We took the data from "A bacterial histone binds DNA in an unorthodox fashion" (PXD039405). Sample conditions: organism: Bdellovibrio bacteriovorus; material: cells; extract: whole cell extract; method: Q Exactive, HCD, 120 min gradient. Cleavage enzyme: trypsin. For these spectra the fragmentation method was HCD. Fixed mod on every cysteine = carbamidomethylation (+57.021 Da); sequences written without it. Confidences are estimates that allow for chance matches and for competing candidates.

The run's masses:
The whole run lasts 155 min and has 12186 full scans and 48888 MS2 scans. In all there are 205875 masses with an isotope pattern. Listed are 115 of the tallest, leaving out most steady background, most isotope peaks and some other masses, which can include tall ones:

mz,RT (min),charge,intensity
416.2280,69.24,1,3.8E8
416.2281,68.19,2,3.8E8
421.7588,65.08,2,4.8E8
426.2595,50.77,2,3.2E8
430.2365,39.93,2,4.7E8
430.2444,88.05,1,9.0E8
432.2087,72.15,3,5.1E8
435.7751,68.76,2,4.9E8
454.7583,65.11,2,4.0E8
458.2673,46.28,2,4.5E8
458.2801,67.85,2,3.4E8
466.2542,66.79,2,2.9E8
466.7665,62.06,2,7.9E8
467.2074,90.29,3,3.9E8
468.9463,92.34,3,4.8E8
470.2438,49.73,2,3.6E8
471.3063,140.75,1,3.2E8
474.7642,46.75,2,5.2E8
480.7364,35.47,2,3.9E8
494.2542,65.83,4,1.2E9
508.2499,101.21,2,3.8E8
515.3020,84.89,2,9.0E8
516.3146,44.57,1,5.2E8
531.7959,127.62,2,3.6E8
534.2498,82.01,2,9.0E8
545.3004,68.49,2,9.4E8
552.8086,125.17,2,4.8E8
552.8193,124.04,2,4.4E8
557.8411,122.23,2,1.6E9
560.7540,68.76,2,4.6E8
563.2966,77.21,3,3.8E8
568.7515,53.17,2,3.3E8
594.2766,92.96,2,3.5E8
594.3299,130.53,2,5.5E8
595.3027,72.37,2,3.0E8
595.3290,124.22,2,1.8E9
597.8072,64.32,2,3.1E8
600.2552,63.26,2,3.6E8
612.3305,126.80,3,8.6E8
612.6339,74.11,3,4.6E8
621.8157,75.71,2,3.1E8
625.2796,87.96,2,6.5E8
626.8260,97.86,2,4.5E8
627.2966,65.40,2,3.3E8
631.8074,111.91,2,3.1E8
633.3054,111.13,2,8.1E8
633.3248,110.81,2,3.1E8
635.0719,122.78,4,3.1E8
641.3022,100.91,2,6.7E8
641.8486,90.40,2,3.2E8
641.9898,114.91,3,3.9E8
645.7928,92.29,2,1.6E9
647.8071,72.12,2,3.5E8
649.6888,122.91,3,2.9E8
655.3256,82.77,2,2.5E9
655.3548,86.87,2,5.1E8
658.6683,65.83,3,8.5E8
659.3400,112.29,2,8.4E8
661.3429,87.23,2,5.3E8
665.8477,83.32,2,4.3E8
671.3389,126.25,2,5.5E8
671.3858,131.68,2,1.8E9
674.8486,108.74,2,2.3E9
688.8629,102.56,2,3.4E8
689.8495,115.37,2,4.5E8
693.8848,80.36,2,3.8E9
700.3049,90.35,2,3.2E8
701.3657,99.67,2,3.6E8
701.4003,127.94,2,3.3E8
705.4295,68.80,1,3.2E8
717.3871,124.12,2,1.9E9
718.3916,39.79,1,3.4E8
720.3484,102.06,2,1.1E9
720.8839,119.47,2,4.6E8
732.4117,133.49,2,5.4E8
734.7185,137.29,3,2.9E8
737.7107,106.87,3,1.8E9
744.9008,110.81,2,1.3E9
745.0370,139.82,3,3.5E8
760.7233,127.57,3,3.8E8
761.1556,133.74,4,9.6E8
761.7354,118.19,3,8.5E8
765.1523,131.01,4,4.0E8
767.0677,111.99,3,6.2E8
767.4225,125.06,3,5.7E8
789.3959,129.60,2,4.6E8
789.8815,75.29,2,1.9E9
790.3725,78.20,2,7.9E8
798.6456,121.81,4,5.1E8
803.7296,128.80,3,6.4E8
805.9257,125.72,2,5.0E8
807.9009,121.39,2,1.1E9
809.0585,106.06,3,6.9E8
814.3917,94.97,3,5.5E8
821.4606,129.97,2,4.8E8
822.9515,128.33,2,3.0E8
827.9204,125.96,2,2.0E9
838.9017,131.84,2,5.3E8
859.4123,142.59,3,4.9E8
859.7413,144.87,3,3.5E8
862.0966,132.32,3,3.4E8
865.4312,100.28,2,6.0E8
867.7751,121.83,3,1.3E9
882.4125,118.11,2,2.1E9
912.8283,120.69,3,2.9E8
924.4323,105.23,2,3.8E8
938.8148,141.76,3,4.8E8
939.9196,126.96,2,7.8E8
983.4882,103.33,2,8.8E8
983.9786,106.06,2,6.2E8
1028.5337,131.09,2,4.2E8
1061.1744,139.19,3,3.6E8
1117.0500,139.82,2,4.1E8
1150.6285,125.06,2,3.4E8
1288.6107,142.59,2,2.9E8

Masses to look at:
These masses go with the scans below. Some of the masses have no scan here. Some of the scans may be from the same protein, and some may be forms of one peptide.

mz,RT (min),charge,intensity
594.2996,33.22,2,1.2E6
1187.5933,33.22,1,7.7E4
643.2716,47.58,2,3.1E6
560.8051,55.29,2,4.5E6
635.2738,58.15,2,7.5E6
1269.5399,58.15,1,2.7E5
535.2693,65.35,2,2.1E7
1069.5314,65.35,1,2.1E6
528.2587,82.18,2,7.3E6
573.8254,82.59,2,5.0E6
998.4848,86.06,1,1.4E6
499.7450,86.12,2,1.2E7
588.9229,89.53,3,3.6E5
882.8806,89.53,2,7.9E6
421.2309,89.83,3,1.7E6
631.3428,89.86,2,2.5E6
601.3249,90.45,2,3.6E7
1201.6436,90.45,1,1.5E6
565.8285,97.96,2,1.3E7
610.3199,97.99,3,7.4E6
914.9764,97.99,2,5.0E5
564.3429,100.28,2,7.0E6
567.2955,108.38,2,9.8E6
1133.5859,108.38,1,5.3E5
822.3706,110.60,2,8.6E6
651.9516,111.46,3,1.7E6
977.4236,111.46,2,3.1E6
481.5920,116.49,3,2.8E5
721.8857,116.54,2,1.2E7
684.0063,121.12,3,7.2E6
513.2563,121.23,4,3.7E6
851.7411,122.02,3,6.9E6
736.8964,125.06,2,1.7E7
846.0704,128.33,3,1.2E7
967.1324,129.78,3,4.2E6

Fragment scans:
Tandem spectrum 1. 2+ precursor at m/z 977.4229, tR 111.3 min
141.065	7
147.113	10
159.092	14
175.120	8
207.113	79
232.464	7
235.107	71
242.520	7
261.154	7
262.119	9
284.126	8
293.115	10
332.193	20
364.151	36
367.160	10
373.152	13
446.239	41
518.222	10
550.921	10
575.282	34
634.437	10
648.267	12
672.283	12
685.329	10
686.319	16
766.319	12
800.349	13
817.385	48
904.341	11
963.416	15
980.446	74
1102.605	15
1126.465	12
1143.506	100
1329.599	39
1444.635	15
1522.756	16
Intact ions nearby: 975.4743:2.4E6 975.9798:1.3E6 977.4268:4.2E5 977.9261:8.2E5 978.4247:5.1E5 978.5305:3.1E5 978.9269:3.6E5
Call: AYEFNWYYNQENGQK
Conf.: near certain, 99%
Protein: PLD phosphodiesterase domain-containing protein (Bd1257, Q6MNJ6)
Peak annotations:
147.113 y1
332.193 y3
446.239 y4
575.282 y5
817.385 y7
980.446 y8
1143.506 y9
1329.599 y10
235.107 b2
364.151 b3
685.329 y6-H2O
686.319 y6-NH3
800.349 y7-NH3
963.416 y8-NH3
1126.465 y9-NH3
207.113 a2
262.119 internal FN
293.115 internal YE
159.092 imm(W)

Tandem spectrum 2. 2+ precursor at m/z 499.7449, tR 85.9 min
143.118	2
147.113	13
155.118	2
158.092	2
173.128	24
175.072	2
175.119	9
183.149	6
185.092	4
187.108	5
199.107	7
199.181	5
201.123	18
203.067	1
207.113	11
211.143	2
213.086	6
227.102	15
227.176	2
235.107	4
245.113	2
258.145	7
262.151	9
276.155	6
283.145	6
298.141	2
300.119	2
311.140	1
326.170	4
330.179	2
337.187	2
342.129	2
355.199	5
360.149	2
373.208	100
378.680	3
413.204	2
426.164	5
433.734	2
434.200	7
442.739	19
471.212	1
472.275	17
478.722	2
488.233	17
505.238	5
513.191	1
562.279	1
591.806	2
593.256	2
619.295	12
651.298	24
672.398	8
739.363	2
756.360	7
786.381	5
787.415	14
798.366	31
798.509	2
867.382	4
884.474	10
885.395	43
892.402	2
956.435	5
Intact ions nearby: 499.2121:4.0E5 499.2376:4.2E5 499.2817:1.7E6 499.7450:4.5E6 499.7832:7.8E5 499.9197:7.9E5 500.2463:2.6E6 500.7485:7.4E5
Call: LSFYDPEK
Conf.: near certain, 99%
Protein: PLD phosphodiesterase domain-containing protein (Bd1257, Q6MNJ6)
Peak annotations:
147.113 y1
276.155 y2
373.208 y3
488.233 y4
651.298 y5
798.366 y6
885.395 y7
201.123 b2
258.145 y2-H2O
355.199 y3-H2O
471.212 y4-NH3
867.382 y7-H2O
434.200 y7-H2O^2+
330.179 b3-H2O
173.128 a2
185.092 internal DP-CO
199.107 internal PE-CO
207.113 internal SF-CO
213.086 internal DP
227.102 internal PE
235.107 internal SF
283.145 internal FY-CO
311.140 internal FY
342.129 internal DPE
426.164 internal FYD

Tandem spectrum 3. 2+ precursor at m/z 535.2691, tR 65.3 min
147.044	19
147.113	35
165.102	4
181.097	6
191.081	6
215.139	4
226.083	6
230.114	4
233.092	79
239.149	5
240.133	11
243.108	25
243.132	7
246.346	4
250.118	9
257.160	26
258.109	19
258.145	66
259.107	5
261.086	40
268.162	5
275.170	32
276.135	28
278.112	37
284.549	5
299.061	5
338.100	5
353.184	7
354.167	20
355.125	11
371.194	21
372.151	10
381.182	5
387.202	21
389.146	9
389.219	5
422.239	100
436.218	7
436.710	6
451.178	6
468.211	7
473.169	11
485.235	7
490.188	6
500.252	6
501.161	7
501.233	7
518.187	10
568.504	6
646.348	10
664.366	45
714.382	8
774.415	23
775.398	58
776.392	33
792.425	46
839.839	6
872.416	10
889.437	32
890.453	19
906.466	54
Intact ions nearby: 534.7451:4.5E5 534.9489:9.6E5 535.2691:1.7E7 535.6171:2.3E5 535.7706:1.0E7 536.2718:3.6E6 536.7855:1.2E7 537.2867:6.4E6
Call: YNQELFQK
Conf.: near certain, 99%
Protein: PLD phosphodiesterase domain-containing protein (Bd1257, Q6MNJ6)
Peak annotations:
147.113 y1
275.170 y2
422.239 y3
268.162 y4^2+
664.366 y5
792.425 y6
906.466 y7
278.112 b2
257.160 y2-H2O
258.145 y2-NH3
646.348 y5-H2O
774.415 y6-H2O
775.398 y6-NH3
889.437 y7-NH3
261.086 b2-NH3
389.146 b3-NH3
518.187 b4-NH3
250.118 a2
215.139 internal EL-CO
230.114 internal QE-CO
243.108 internal NQ
243.132 internal EL
258.109 internal QE
276.135 internal FQ
353.184 internal QEL-H2O
371.194 internal QEL
372.151 internal NQE
389.219 internal LFQ
485.235 internal NQEL

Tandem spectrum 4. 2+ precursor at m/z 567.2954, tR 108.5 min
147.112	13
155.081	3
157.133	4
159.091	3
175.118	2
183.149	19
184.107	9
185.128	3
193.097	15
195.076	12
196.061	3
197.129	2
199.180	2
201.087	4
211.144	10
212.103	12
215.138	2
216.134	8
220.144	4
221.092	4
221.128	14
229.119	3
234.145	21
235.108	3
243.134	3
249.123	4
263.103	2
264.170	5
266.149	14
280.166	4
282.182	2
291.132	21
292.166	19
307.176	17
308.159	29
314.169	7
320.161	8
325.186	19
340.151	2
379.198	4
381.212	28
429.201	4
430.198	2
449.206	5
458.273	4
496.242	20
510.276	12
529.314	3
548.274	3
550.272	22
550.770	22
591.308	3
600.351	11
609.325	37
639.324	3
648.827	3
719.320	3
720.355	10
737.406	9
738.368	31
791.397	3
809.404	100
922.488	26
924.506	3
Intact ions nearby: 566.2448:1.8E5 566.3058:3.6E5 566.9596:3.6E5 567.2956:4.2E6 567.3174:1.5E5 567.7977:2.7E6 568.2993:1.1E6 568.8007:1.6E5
Call: NPLAELDFSK
Conf.: near certain, 99%
Protein: PLD phosphodiesterase domain-containing protein (Bd1257, Q6MNJ6)
Peak annotations:
147.112 y1
234.145 y2
381.212 y3
496.242 y4
609.325 y5
738.368 y6
809.404 y7
922.488 y8
510.276 y9^2+
212.103 b2
325.186 b3
216.134 y2-H2O
591.308 y5-H2O
720.355 y6-H2O
791.397 y7-H2O
195.076 b2-NH3
307.176 b3-H2O
308.159 b3-NH3
379.198 b4-NH3
184.107 a2
157.133 internal LA-CO
183.149 internal PL-CO
185.128 internal LA
201.087 internal AE
211.144 internal PL
215.138 internal EL-CO
229.119 internal LD
235.108 internal FS
243.134 internal EL
263.103 internal DF
282.182 internal PLA
314.169 internal LAE
429.201 internal AELD

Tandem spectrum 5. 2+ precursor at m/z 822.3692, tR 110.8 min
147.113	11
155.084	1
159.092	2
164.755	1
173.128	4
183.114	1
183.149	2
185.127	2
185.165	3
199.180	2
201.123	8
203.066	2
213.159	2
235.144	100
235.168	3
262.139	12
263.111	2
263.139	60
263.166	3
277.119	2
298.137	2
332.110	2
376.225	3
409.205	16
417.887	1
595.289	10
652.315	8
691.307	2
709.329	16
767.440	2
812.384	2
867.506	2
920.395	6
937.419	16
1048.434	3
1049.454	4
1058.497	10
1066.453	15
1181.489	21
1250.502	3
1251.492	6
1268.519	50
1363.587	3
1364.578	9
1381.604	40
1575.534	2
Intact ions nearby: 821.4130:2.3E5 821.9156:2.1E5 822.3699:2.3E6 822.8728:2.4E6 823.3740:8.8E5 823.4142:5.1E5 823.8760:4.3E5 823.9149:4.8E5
Call: YVLSDENNGGWFDK
Conf.: near certain, 99%
Protein: PLD phosphodiesterase domain-containing protein (Bd1257, Q6MNJ6)
Peak annotations:
147.113 y1
262.139 y2
409.205 y3
595.289 y4
652.315 y5
709.329 y6
937.419 y8
1066.453 y9
1181.489 y10
1268.519 y11
1381.604 y12
691.307 y12^2+
263.139 b2
376.225 b3
1049.454 b10
920.395 y8-NH3
1250.502 y11-H2O
1251.492 y11-NH3
1363.587 y12-H2O
1364.578 b12-H2O
235.144 a2
173.128 internal LS-CO
183.114 internal LS-H2O
185.165 internal VL-CO
201.123 internal LS
203.066 internal SD
213.159 internal VL
332.110 internal SDE
159.092 imm(W)

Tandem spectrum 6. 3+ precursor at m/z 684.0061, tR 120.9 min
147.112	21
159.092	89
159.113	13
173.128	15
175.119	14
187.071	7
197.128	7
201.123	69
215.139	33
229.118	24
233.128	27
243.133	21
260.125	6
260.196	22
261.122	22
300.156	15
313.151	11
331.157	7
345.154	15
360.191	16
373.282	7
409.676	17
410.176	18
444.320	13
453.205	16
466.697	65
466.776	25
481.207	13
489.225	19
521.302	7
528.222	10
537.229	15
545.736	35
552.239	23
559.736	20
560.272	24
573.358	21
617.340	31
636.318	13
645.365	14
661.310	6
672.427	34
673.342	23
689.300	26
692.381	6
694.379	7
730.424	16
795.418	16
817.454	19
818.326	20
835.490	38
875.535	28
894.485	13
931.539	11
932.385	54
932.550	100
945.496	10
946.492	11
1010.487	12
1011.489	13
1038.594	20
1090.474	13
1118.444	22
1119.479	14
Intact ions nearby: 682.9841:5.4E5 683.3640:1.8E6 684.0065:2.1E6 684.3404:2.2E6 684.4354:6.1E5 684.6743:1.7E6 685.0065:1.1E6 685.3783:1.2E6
Call: DLDHAHENWPYVEALLK
Conf.: near certain, 99%
Protein: PLD phosphodiesterase domain-containing protein (Bd1257, Q6MNJ6)
Peak annotations:
147.112 y1
260.196 y2
373.282 y3
444.320 y4
573.358 y5
672.427 y6
835.490 y7
932.550 y8
466.776 y8^2+
229.118 b2
481.207 b4
552.239 b5
689.300 b6
345.154 b6^2+
409.676 b7^2+
932.385 b8
466.697 b8^2+
559.736 b9^2+
201.123 a2
233.128 internal PY-CO
261.122 internal PY
300.156 internal VEA
360.191 internal PYV
560.272 internal PYVEA
159.092 imm(W)
410.176 b7^2+ iso1

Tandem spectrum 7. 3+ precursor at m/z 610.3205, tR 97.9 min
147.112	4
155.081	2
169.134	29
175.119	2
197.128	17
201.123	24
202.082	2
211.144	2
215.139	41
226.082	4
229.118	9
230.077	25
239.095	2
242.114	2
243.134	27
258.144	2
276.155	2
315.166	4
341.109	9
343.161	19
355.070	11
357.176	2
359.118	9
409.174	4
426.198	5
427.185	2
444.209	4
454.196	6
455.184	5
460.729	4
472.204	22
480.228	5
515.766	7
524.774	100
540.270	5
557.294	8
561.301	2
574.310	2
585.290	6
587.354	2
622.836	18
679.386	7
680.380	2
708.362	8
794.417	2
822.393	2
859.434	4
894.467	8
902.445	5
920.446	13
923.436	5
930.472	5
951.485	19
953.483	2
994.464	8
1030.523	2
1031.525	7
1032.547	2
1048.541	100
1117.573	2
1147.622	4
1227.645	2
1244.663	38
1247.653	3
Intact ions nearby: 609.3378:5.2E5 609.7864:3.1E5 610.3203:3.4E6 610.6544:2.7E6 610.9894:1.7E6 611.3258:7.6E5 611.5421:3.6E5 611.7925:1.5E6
Call: LENDIPVPGSVFREEK
Conf.: near certain, 99%
Protein: PLD phosphodiesterase domain-containing protein (Bd1257, Q6MNJ6)
Peak annotations:
147.112 y1
276.155 y2
561.301 y4
708.362 y5
894.467 y7
951.485 y8
1048.541 y9
524.774 y9^2+
1147.622 y10
574.310 y10^2+
1244.663 y11
622.836 y11^2+
243.134 b2
357.176 b3
472.204 b4
585.290 b5
258.144 y2-H2O
1030.523 y9-H2O
1031.525 y9-NH3
515.766 y9-H2O^2+
1227.645 y11-NH3
454.196 b4-H2O
215.139 a2
444.209 a4
557.294 a5
155.081 internal PG
169.134 internal PV-CO
197.128 internal PV
201.123 internal DI-CO
202.082 internal ND-CO
211.144 internal IP
229.118 internal DI
230.077 internal ND
242.114 internal PGS
341.109 internal END-H2O
343.161 internal NDI
359.118 internal END

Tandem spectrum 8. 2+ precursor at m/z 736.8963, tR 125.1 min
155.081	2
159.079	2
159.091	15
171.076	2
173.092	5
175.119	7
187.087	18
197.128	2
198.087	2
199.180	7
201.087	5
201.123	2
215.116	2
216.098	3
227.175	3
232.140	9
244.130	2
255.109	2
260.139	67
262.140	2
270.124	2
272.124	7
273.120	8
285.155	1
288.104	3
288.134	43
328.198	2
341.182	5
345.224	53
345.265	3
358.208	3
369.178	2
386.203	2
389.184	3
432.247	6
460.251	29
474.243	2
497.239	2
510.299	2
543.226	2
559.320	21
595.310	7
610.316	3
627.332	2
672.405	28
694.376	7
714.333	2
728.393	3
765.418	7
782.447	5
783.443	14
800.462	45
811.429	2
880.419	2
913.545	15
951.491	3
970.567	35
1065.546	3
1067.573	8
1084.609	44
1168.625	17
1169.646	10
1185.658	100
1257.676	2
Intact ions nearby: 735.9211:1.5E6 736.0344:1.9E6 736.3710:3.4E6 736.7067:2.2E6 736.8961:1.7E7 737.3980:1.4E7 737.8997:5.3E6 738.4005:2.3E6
Call: TWTNGLQLVDLGR
Conf.: near certain, 99%
Protein: PLD phosphodiesterase domain-containing protein (Bd1257, Q6MNJ6)
Peak annotations:
175.119 y1
232.140 y2
345.224 y3
460.251 y4
559.320 y5
672.405 y6
800.462 y7
913.545 y8
970.567 y9
1084.609 y10
1185.658 y11
288.134 b2
389.184 b3
215.116 y2-NH3
328.198 y3-NH3
782.447 y7-H2O
783.443 y7-NH3
1168.625 y11-NH3
270.124 b2-H2O
260.139 a2
198.087 internal TN-H2O
216.098 internal TN
255.109 internal TNG-H2O
273.120 internal TNG
285.155 internal NGL
386.203 internal TNGL
159.091 imm(W)

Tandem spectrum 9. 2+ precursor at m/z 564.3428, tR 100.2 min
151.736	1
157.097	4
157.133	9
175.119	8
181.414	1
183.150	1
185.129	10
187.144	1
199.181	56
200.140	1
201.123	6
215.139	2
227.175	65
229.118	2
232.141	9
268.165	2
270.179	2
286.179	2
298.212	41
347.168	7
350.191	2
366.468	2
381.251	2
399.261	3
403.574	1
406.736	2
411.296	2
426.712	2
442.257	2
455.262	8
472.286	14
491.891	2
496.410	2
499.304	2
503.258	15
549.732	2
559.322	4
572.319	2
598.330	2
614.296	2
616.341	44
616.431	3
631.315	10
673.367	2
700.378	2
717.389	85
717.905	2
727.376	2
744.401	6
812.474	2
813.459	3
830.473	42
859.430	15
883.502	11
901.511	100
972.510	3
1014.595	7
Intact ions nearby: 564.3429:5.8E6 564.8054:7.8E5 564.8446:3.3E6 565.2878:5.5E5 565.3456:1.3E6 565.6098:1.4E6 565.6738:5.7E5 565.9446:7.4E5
Call: ILALTGSPLSR
Conf.: near certain, 99%
Protein: PLD phosphodiesterase domain-containing protein (Bd1257, Q6MNJ6)
Peak annotations:
175.119 y1
472.286 y4
559.322 y5
616.341 y6
717.389 y7
830.473 y8
901.511 y9
1014.595 y10
227.175 b2
298.212 b3
411.296 b4
455.262 y4-NH3
598.330 y6-H2O
350.191 y7-H2O^2+
406.736 y8-H2O^2+
883.502 y9-H2O
442.257 y9-H2O^2+
199.181 a2
157.133 internal LA-CO
185.129 internal LA
187.144 internal LT-CO
201.123 internal LS
215.139 internal LT
399.261 internal LALT

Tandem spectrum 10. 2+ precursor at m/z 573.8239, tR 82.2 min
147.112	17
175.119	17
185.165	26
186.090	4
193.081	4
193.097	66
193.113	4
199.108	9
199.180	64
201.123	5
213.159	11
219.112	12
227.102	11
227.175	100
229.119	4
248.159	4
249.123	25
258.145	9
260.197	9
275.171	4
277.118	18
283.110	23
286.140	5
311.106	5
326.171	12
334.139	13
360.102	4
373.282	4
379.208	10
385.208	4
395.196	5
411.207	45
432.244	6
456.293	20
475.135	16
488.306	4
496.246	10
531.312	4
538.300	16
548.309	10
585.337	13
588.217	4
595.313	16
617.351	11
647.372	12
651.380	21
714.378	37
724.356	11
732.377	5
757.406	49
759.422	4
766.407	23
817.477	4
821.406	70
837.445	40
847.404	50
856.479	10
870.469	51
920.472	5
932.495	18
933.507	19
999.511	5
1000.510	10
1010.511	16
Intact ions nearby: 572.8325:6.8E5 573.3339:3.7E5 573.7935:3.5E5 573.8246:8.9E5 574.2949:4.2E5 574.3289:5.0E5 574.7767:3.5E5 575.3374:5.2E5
Call: ILVPEVTM[+15.9949]TK
Conf.: near certain, 99%
Protein: PLD phosphodiesterase domain-containing protein (Bd1257, Q6MNJ6)
Peak annotations:
147.112 y1
248.159 y2
395.196 y3
496.246 y4
595.313 y5
724.356 y6
821.406 y7
411.207 y7^2+
920.472 y8
227.175 b2
432.244 y4-CH4SO
531.312 y5-CH4SO
757.406 y7-CH4SO
379.208 y7-CH4SO^2+
856.479 y8-CH4SO
199.180 a2
326.171 internal VPE
Another precursor seems to contribute: FEGVEEPLAR (2+, m/z 573.79): y1 175.119, b2 277.118, b3 334.139, y4 456.293, y5 585.337, y6 714.378, y8 870.469, y9 999.511

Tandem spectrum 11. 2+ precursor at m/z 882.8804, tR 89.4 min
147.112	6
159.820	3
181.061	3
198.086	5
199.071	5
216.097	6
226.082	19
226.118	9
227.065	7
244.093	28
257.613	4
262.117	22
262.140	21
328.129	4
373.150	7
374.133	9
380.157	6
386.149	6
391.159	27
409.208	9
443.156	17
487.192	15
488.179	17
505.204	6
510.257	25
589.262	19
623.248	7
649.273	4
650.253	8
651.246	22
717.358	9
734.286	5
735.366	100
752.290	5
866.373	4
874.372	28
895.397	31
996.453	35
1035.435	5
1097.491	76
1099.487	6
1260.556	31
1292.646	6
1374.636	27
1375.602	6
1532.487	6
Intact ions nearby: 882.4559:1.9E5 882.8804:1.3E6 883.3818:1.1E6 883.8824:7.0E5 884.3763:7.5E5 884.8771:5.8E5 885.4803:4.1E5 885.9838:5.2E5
Call: QDFNYTTCPQTFDK
Conf.: near certain, 99%
Protein: PLD phosphodiesterase domain-containing protein (Bd1257, Q6MNJ6)
Peak annotations:
147.112 y1
262.140 y2
409.208 y3
510.257 y4
735.366 y6
895.397 y7
996.453 y8
1097.491 y9
1260.556 y10
244.093 b2
391.159 b3
505.204 b4
717.358 y6-H2O
226.082 b2-H2O
227.065 b2-NH3
373.150 b3-H2O
374.133 b3-NH3
487.192 b4-H2O
488.179 b4-NH3
650.253 b5-H2O
651.246 b5-NH3
752.290 b6-NH3
216.097 a2
874.372 parent-NH3^2+
226.118 internal PQ
262.117 internal FN
386.149 internal CPQ
589.262 internal PQTFD

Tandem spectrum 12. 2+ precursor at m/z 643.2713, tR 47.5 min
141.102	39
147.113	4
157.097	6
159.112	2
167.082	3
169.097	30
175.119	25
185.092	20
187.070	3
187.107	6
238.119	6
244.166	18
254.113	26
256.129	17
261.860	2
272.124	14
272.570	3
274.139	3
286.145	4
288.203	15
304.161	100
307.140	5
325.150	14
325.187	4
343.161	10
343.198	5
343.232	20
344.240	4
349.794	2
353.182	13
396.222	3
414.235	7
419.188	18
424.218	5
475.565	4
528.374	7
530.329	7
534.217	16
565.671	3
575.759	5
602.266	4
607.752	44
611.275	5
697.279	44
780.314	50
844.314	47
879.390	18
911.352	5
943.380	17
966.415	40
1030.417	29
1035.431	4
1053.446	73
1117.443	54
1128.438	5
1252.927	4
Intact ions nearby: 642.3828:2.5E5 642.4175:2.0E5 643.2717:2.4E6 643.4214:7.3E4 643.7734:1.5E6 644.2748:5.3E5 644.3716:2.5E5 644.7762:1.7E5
Call: APSSVM[+15.9949]YDDER
Conf.: near certain, 99%
Protein: PLD phosphodiesterase domain-containing protein (Bd1257, Q6MNJ6)
Peak annotations:
175.119 y1
304.161 y2
419.188 y3
534.217 y4
697.279 y5
844.314 y6
943.380 y7
1030.417 y8
1117.443 y9
607.752 y10^2+
169.097 b2
256.129 b3
343.161 b4
780.314 y6-CH4SO
879.390 y7-CH4SO
966.415 y8-CH4SO
1053.446 y9-CH4SO
238.119 b3-H2O
325.150 b4-H2O
424.218 b5-H2O
141.102 a2
611.275 parent-CH4SO^2+
157.097 internal PS-CO
159.112 internal SV-CO
167.082 internal PS-H2O
185.092 internal PS
187.107 internal SV
254.113 internal PSS-H2O
272.124 internal PSS
274.139 internal SSV

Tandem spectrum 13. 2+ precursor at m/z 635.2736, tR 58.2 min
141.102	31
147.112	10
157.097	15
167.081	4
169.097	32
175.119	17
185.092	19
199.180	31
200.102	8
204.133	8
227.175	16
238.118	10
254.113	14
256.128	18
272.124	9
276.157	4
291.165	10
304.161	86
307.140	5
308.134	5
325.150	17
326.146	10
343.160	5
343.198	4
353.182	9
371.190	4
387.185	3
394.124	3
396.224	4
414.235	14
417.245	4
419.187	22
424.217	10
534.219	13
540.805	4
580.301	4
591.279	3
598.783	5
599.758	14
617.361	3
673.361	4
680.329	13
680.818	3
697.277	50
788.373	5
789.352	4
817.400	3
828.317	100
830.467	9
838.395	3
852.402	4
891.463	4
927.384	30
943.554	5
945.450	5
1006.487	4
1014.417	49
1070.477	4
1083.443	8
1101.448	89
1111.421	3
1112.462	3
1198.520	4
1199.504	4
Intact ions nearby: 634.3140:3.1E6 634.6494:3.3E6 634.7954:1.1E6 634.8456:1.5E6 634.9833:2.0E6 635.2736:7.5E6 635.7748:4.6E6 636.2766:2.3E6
Relative to scan 12, the neutral mass is about 16.00 Da lighter. Recurring here: scan 12's b2, b3, b4, y1, y2, y3, y4 and y5. Moved by the same mass, divided by the ion's charge: that scan's y6 to 828.317, y7 to 927.384, y8 to 1014.417, y9 to 1101.448, y10^2+ to 599.758.
Call: APSSVMYDDER
Conf.: near certain, 99%
Protein: PLD phosphodiesterase domain-containing protein (Bd1257, Q6MNJ6)
Peak annotations:
175.119 y1
304.161 y2
419.187 y3
534.219 y4
697.277 y5
828.317 y6
927.384 y7
1014.417 y8
1101.448 y9
599.758 y10^2+
169.097 b2
256.128 b3
343.160 b4
1083.443 y9-H2O
238.118 b3-H2O
325.150 b4-H2O
424.217 b5-H2O
141.102 a2
157.097 internal PS-CO
167.081 internal PS-H2O
185.092 internal PS
254.113 internal PSS-H2O
272.124 internal PSS
371.190 internal PSSV
394.124 internal YDD

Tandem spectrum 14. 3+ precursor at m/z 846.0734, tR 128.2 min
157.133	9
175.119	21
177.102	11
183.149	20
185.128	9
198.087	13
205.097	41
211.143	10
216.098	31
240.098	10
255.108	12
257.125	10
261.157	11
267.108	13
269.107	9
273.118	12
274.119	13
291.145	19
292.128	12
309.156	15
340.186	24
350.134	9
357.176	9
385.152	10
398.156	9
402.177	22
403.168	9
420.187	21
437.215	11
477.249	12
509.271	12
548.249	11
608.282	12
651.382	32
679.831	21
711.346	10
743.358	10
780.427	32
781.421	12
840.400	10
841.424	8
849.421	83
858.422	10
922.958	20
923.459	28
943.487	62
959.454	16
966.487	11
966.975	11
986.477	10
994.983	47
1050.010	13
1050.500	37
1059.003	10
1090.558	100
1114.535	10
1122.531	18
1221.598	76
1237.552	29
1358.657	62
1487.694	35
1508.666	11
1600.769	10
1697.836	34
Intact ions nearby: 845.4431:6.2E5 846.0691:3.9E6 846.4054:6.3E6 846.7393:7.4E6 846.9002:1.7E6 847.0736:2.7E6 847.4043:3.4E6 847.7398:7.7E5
Call: FGSQQGSFPIEHMFYETYVLR
Conf.: near certain, 99%
Protein: PLD phosphodiesterase domain-containing protein (Bd1257, Q6MNJ6)
Peak annotations:
175.119 y1
651.382 y5
780.427 y6
943.487 y7
1090.558 y8
1221.598 y9
1358.657 y10
679.831 y10^2+
1487.694 y11
1600.769 y12
1697.836 y13
849.421 y13^2+
922.958 y14^2+
994.983 y16^2+
1059.003 y17^2+
205.097 b2
292.128 b3
420.187 b4
548.249 b5
986.477 y16-NH3^2+
1050.010 y17-H2O^2+
1050.500 y17-NH3^2+
1114.535 y18-NH3^2+
274.119 b3-H2O
402.177 b4-H2O
177.102 a2
840.400 parent-NH3^3+
183.149 internal PI-CO
198.087 internal SQ-H2O
211.143 internal PI
216.098 internal SQ
255.108 internal GSQ-H2O
257.125 internal QQ
267.108 internal EH
269.107 internal HM
273.118 internal GSQ
340.186 internal PIE
477.249 internal PIEH
608.282 internal PIEHM
923.459 y14^2+ iso1

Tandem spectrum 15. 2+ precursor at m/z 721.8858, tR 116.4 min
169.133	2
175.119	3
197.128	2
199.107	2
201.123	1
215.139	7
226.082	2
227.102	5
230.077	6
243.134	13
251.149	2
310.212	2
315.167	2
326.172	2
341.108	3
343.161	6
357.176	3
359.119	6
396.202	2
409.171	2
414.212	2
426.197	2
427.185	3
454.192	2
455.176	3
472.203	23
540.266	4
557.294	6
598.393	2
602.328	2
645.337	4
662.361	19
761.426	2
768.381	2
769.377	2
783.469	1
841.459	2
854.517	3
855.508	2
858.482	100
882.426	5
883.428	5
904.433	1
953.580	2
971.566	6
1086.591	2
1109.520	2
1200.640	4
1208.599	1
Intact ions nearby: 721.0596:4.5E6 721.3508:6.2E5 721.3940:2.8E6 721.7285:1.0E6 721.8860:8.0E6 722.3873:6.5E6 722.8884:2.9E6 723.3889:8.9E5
Relative to scan 7, this peptide measures about 386.18 Da lighter. The peaks in common include scan 7's b2, b3 and b4. Shifted by that mass: that scan's y4 to 175.119 (y1 here), y9 to 662.361 (y6 here), y10 to 761.426 (y7 here), y11 to 858.482 (y8 here).
Call: LENDIPVPGSVFR
Conf.: near certain, 99%
Protein: PLD phosphodiesterase domain-containing protein (Bd1257, Q6MNJ6)
Peak annotations:
175.119 y1
662.361 y6
761.426 y7
858.482 y8
971.566 y9
1086.591 y10
1200.640 y11
243.134 b2
357.176 b3
472.203 b4
645.337 y6-NH3
841.459 y8-NH3
454.192 b4-H2O
455.176 b4-NH3
215.139 a2
169.133 internal PV-CO
197.128 internal PV
230.077 internal ND
310.212 internal IPV
326.172 internal DIP
341.108 internal END-H2O
343.161 internal NDI
359.119 internal END
Another precursor seems to contribute: HLYPWANPEVVAANPVIAAK (3+, m/z 720.73): b2 251.149, b3 414.212, y6 598.393, b6 768.381, y8 783.469, b7 882.426, y10 953.580

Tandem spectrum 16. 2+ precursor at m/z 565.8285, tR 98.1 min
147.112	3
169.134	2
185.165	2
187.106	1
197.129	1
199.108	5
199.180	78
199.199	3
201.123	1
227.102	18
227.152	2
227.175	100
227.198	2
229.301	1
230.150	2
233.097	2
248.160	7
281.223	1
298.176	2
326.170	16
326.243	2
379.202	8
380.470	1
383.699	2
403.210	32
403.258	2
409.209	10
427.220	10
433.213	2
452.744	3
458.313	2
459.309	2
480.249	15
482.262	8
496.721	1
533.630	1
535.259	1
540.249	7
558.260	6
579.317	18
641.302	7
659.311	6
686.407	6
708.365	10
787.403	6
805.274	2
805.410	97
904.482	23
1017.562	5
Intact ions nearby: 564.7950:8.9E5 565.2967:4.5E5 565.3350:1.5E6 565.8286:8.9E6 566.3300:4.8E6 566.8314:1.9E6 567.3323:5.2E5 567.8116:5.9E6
Relative to scan 10, this peptide measures about 15.99 Da lighter. Shared peaks include scan 10's b2, y1 and y2. Moved by the same mass: that scan's y3 to 379.202, y4 to 480.249, y5 to 579.317, y6 to 708.365, y7 to 805.410.
Call: ILVPEVTMTK
Conf.: near certain, 99%
Protein: PLD phosphodiesterase domain-containing protein (Bd1257, Q6MNJ6)
Peak annotations:
147.112 y1
248.160 y2
379.202 y3
480.249 y4
579.317 y5
708.365 y6
805.410 y7
403.210 y7^2+
904.482 y8
452.744 y8^2+
1017.562 y9
227.175 b2
326.243 b3
230.150 y2-H2O
787.403 y7-H2O
199.180 a2
169.134 internal VP-CO
197.129 internal VP
199.108 internal PE-CO
201.123 internal VT
227.102 internal PE
233.097 internal TM
326.170 internal VPE
427.220 internal PEVT
433.213 internal VTMT
558.260 internal PEVTM
659.311 internal PEVTMT

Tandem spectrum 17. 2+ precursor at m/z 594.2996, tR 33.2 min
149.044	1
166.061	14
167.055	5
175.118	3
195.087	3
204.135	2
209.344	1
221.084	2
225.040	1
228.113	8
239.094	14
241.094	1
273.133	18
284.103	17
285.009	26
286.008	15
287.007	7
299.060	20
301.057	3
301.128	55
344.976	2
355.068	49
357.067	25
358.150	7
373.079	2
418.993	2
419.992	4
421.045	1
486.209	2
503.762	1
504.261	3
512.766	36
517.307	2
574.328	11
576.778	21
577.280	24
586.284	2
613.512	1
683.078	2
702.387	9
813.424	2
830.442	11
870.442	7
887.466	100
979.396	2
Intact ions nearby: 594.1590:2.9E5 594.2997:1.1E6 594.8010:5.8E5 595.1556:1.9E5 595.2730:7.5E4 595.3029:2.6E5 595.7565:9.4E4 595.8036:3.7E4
Call: YHGQQGTQIR
Conf.: near certain, 99%
Protein: PLD phosphodiesterase domain-containing protein (Bd1257, Q6MNJ6)
Peak annotations:
175.118 y1
517.307 y4
574.328 y5
702.387 y6
830.442 y7
887.466 y8
512.766 y9^2+
301.128 b2
358.150 b3
486.209 b4
813.424 y7-NH3
870.442 y8-NH3
503.762 y9-H2O^2+
273.133 a2
195.087 internal HG

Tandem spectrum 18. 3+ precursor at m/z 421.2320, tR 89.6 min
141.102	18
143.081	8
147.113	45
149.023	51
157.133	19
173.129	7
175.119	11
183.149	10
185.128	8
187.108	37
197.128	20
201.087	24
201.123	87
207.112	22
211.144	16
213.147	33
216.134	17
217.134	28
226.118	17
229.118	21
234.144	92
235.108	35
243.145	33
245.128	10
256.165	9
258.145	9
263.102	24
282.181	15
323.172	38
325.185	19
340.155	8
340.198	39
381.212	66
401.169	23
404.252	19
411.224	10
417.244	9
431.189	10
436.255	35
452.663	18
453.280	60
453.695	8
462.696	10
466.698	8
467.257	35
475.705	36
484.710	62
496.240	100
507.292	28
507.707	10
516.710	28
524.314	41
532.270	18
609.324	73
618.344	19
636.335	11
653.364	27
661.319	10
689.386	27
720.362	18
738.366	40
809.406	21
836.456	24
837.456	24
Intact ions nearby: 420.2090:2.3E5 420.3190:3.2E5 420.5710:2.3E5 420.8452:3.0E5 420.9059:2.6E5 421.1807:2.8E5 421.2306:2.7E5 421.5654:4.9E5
Relative to scan 4, this peptide measures about 128.10 Da heavier. Shared peaks include scan 4's y1, y2, y3, y4, y5, y6 and y7. Shifted by that mass: that scan's b2 to 340.198 (b3 here), b3 to 453.280 (b4 here).
Call: KNPLAELDFSK
Conf.: near certain, 99%
Protein: PLD phosphodiesterase domain-containing protein (Bd1257, Q6MNJ6)
Peak annotations:
147.113 y1
234.144 y2
381.212 y3
496.240 y4
609.324 y5
738.366 y6
809.406 y7
243.145 b2
340.198 b3
453.280 b4
524.314 b5
653.364 b6
216.134 y2-H2O
720.362 y6-H2O
226.118 b2-NH3
323.172 b3-NH3
436.255 b4-NH3
507.292 b5-NH3
636.335 b6-NH3
157.133 internal LA-CO
183.149 internal PL-CO
185.128 internal LA
201.087 internal AE
201.123 internal LD-CO
207.112 internal FS-CO
211.144 internal PL
229.118 internal LD
235.108 internal FS
263.102 internal DF
282.181 internal PLA
325.185 internal NPL
411.224 internal PLAE

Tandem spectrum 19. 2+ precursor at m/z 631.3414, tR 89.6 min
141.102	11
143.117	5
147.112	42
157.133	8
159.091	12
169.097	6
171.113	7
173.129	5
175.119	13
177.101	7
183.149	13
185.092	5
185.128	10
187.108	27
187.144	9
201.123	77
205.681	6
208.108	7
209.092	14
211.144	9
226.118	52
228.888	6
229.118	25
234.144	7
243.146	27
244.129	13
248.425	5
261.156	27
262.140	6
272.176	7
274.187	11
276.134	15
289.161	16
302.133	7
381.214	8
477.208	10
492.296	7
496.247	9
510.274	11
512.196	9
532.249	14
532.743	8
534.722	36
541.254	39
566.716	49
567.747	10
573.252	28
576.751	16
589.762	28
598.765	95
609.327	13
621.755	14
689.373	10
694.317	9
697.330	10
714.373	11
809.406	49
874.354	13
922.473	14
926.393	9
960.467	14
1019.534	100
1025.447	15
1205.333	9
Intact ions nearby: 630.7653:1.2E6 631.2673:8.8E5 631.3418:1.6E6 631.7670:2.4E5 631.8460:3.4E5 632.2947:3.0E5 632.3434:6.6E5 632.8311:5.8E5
The same neutral mass as scan 18, at another charge and at about the same time. Recurring here: scan 18's b2, y1, y2, y3, y4, y5 and y7.
Call: KNPLAELDFSK
Conf.: near certain, 99%
Protein: PLD phosphodiesterase domain-containing protein (Bd1257, Q6MNJ6)
Peak annotations:
147.112 y1
234.144 y2
381.214 y3
496.247 y4
609.327 y5
809.406 y7
922.473 y8
1019.534 y9
510.274 y9^2+
243.146 b2
226.118 b2-NH3

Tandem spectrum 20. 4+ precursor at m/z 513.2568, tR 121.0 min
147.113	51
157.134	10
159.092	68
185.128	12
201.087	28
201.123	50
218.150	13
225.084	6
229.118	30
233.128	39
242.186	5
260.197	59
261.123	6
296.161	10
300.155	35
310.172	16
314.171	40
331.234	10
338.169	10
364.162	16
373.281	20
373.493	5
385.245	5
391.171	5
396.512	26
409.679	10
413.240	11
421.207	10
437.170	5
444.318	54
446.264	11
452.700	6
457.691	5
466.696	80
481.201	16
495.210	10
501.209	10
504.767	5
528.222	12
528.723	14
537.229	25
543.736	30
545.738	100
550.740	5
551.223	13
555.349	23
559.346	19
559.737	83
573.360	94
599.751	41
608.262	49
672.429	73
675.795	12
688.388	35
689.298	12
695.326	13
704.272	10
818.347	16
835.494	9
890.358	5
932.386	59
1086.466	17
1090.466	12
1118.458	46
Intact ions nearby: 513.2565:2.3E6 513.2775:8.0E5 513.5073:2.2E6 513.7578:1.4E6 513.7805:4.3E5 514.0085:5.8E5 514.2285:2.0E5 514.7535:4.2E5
Same neutral mass as scan 6, at another charge and at about the same time. Shared peaks include that scan's b9^2+, y1, y2, y3, y4, y5, y6 and y7.
Call: DLDHAHENWPYVEALLK
Conf.: near certain, 99%
Protein: PLD phosphodiesterase domain-containing protein (Bd1257, Q6MNJ6)
Peak annotations:
147.113 y1
260.197 y2
373.281 y3
444.318 y4
573.360 y5
672.429 y6
835.494 y7
229.118 b2
481.201 b4
689.298 b6
818.347 b7
409.679 b7^2+
932.386 b8
466.696 b8^2+
1118.458 b9
559.737 b9^2+
373.493 b9^3+
608.262 b10^2+
242.186 y2-H2O
555.349 y5-H2O
457.691 b8-H2O^2+
551.223 b9-NH3^2+
599.751 b10-NH3^2+
201.123 a2
1090.466 a9
157.134 internal AL-CO
185.128 internal AL
201.087 internal EA
233.128 internal PY-CO
261.123 internal PY
296.161 internal EAL-H2O
300.155 internal VEA
314.171 internal EAL
413.240 internal VEAL
159.092 imm(W)

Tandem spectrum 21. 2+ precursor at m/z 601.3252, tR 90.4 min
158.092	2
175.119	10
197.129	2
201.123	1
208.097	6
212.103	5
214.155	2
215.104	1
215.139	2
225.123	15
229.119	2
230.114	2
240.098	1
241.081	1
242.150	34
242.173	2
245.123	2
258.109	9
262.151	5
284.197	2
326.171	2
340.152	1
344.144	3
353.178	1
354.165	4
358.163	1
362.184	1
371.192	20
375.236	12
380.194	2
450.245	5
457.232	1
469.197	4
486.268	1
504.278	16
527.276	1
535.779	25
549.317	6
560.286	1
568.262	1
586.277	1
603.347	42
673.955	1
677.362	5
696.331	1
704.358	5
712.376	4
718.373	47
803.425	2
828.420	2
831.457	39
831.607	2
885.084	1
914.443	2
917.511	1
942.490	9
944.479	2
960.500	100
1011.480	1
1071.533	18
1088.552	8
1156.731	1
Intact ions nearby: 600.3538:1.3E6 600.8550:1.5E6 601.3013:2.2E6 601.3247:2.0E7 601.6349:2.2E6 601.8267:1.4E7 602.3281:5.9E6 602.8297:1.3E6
Call: IQEIDVELSR
Conf.: near certain, 99%
Protein: PLD phosphodiesterase domain-containing protein (Bd1257, Q6MNJ6)
Peak annotations:
175.119 y1
262.151 y2
375.236 y3
504.278 y4
603.347 y5
718.373 y6
831.457 y7
960.500 y8
1088.552 y9
242.150 b2
371.192 b3
158.092 y1-NH3
245.123 y2-NH3
486.268 y4-H2O
942.490 y8-H2O
1071.533 y9-NH3
535.779 y9-H2O^2+
225.123 b2-NH3
353.178 b3-H2O
354.165 b3-NH3
214.155 a2
201.123 internal LS
215.104 internal DV
229.119 internal ID
230.114 internal QE-CO
240.098 internal QE-H2O
258.109 internal QE
340.152 internal EID-H2O
344.144 internal DVE
358.163 internal EID
457.232 internal EIDV
Another precursor seems to contribute: ELHPTVPNSDYVQFR (3+, m/z 601.30): b3 380.194, y3 450.245, y4 549.317, b6 677.362, y5 712.376, y7 914.443

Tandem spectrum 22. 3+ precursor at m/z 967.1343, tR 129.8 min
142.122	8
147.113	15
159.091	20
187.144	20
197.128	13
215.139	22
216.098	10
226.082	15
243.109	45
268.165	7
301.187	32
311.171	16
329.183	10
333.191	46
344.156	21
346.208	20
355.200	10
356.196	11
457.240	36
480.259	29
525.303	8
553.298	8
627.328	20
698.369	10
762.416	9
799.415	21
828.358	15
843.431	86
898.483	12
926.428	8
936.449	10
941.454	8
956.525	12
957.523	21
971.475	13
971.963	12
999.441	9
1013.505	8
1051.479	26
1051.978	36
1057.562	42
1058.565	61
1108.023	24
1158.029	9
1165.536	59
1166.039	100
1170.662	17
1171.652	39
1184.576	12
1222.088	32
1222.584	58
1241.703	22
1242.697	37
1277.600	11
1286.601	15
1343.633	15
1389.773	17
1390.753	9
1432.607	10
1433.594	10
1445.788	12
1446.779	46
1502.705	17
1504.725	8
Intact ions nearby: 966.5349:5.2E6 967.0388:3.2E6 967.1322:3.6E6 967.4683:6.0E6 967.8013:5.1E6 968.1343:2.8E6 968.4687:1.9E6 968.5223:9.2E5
Call: LTNQIDICARPDGNFGNDVTAFFWK
Conf.: near certain, 99%
Protein: PLD phosphodiesterase domain-containing protein (Bd1257, Q6MNJ6)
Peak annotations:
147.113 y1
333.191 y2
480.259 y3
627.328 y4
698.369 y5
799.415 y6
898.483 y7
1013.505 y8
1184.576 y10
1502.705 y13
971.475 y17^2+
1051.479 y18^2+
1108.023 y19^2+
1165.536 y20^2+
1222.088 y21^2+
215.139 b2
329.183 b3
457.240 b4
1277.600 y22-NH3^2+
197.128 b2-H2O
311.171 b3-H2O
553.298 b5-NH3
187.144 a2
301.187 a3
344.156 internal TNQ
356.196 internal NQI
159.091 imm(W)
1051.978 y18^2+ iso1
1166.039 y20^2+ iso1
1222.584 y21^2+ iso1

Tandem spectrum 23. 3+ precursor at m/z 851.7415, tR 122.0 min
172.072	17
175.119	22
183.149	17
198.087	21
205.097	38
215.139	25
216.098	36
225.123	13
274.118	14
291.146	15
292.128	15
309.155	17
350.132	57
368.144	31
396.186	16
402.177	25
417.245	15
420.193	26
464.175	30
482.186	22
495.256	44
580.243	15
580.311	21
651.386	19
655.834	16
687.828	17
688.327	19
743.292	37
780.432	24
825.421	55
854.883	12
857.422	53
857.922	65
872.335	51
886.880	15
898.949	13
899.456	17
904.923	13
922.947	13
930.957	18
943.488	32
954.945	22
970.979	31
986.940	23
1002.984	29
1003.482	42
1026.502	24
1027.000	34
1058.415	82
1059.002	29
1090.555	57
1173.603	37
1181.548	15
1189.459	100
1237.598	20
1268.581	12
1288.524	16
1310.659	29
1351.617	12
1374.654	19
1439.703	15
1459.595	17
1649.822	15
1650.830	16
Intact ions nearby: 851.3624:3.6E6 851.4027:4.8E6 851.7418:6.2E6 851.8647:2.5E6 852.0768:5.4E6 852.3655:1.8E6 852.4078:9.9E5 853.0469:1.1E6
Call: FGSQQGSFPIEHM[+15.9949]FYETYVLR selected as M+1
Conf.: very likely, 90%
Protein: PLD phosphodiesterase domain-containing protein (Bd1257, Q6MNJ6)
Peak annotations:
175.119 y1
651.386 y5
780.432 y6
943.488 y7
1090.555 y8
1237.598 y9
1374.654 y10
687.828 y10^2+
857.422 y13^2+
930.957 y14^2+
1002.984 y16^2+
205.097 b2
292.128 b3
420.193 b4
886.880 b15^2+
1173.603 y9-CH4SO
1310.659 y10-CH4SO
655.834 y10-CH4SO^2+
1439.703 y11-CH4SO
825.421 y13-CH4SO^2+
970.979 y16-CH4SO^2+
274.118 b3-H2O
402.177 b4-H2O
688.327 y10^2+ iso1
857.922 y13^2+ iso1
1003.482 y16^2+ iso1

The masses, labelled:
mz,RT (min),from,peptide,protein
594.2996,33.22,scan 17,YHGQQGTQIR,PLD phosphodiesterase domain-containing protein (Q6MNJ6)
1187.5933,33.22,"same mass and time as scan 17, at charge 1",YHGQQGTQIR,PLD phosphodiesterase domain-containing protein (Q6MNJ6)
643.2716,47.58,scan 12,APSSVM[+15.9949]YDDER,PLD phosphodiesterase domain-containing protein (Q6MNJ6)
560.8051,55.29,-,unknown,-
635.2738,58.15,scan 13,APSSVMYDDER,PLD phosphodiesterase domain-containing protein (Q6MNJ6)
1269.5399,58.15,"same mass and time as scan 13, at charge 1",APSSVMYDDER,PLD phosphodiesterase domain-containing protein (Q6MNJ6)
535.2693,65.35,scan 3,YNQELFQK,PLD phosphodiesterase domain-containing protein (Q6MNJ6)
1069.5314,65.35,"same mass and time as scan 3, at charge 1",YNQELFQK,PLD phosphodiesterase domain-containing protein (Q6MNJ6)
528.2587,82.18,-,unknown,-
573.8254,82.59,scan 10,ILVPEVTM[+15.9949]TK,PLD phosphodiesterase domain-containing protein (Q6MNJ6)
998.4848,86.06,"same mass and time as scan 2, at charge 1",LSFYDPEK,PLD phosphodiesterase domain-containing protein (Q6MNJ6)
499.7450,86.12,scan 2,LSFYDPEK,PLD phosphodiesterase domain-containing protein (Q6MNJ6)
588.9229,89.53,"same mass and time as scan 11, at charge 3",QDFNYTTCPQTFDK,PLD phosphodiesterase domain-containing protein (Q6MNJ6)
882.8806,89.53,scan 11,QDFNYTTCPQTFDK,PLD phosphodiesterase domain-containing protein (Q6MNJ6)
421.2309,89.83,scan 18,KNPLAELDFSK,PLD phosphodiesterase domain-containing protein (Q6MNJ6)
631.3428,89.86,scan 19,KNPLAELDFSK,PLD phosphodiesterase domain-containing protein (Q6MNJ6)
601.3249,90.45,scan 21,IQEIDVELSR,PLD phosphodiesterase domain-containing protein (Q6MNJ6)
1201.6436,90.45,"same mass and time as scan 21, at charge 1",IQEIDVELSR,PLD phosphodiesterase domain-containing protein (Q6MNJ6)
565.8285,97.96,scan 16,ILVPEVTMTK,PLD phosphodiesterase domain-containing protein (Q6MNJ6)
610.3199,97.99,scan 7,LENDIPVPGSVFREEK,PLD phosphodiesterase domain-containing protein (Q6MNJ6)
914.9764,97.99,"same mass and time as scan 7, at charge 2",LENDIPVPGSVFREEK,PLD phosphodiesterase domain-containing protein (Q6MNJ6)
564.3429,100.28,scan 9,ILALTGSPLSR,PLD phosphodiesterase domain-containing protein (Q6MNJ6)
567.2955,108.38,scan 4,NPLAELDFSK,PLD phosphodiesterase domain-containing protein (Q6MNJ6)
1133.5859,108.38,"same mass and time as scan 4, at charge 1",NPLAELDFSK,PLD phosphodiesterase domain-containing protein (Q6MNJ6)
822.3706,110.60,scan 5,YVLSDENNGGWFDK,PLD phosphodiesterase domain-containing protein (Q6MNJ6)
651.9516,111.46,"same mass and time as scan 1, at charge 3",AYEFNWYYNQENGQK,PLD phosphodiesterase domain-containing protein (Q6MNJ6)
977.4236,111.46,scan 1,AYEFNWYYNQENGQK,PLD phosphodiesterase domain-containing protein (Q6MNJ6)
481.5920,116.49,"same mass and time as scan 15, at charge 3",LENDIPVPGSVFR,PLD phosphodiesterase domain-containing protein (Q6MNJ6)
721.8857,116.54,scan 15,LENDIPVPGSVFR,PLD phosphodiesterase domain-containing protein (Q6MNJ6)
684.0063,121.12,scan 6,DLDHAHENWPYVEALLK,PLD phosphodiesterase domain-containing protein (Q6MNJ6)
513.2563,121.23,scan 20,DLDHAHENWPYVEALLK,PLD phosphodiesterase domain-containing protein (Q6MNJ6)
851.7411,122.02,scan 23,FGSQQGSFPIEHM[+15.9949]FYETYVLR selected as M+1,PLD phosphodiesterase domain-containing protein (Q6MNJ6)
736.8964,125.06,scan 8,TWTNGLQLVDLGR,PLD phosphodiesterase domain-containing protein (Q6MNJ6)
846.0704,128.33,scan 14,FGSQQGSFPIEHMFYETYVLR,PLD phosphodiesterase domain-containing protein (Q6MNJ6)
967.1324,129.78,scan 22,LTNQIDICARPDGNFGNDVTAFFWK,PLD phosphodiesterase domain-containing protein (Q6MNJ6)

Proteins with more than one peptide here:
- Scans 1, 2, 3, 4, 5, 6, 7, 8, 9, 10, 11, 12, 13, 14, 15, 16, 17, 18, 19, 20, 21, 22 and 23: 18 peptides of PLD phosphodiesterase domain-containing protein (Bd1257, Q6MNJ6). These scans cover residues 24-34, 38-47, 55-62, 72-88, 138-174, 208-222, 236-243, 246-258, 266-304, 319-329, 335-345, 374-393 and 416-429 of its 730 residues.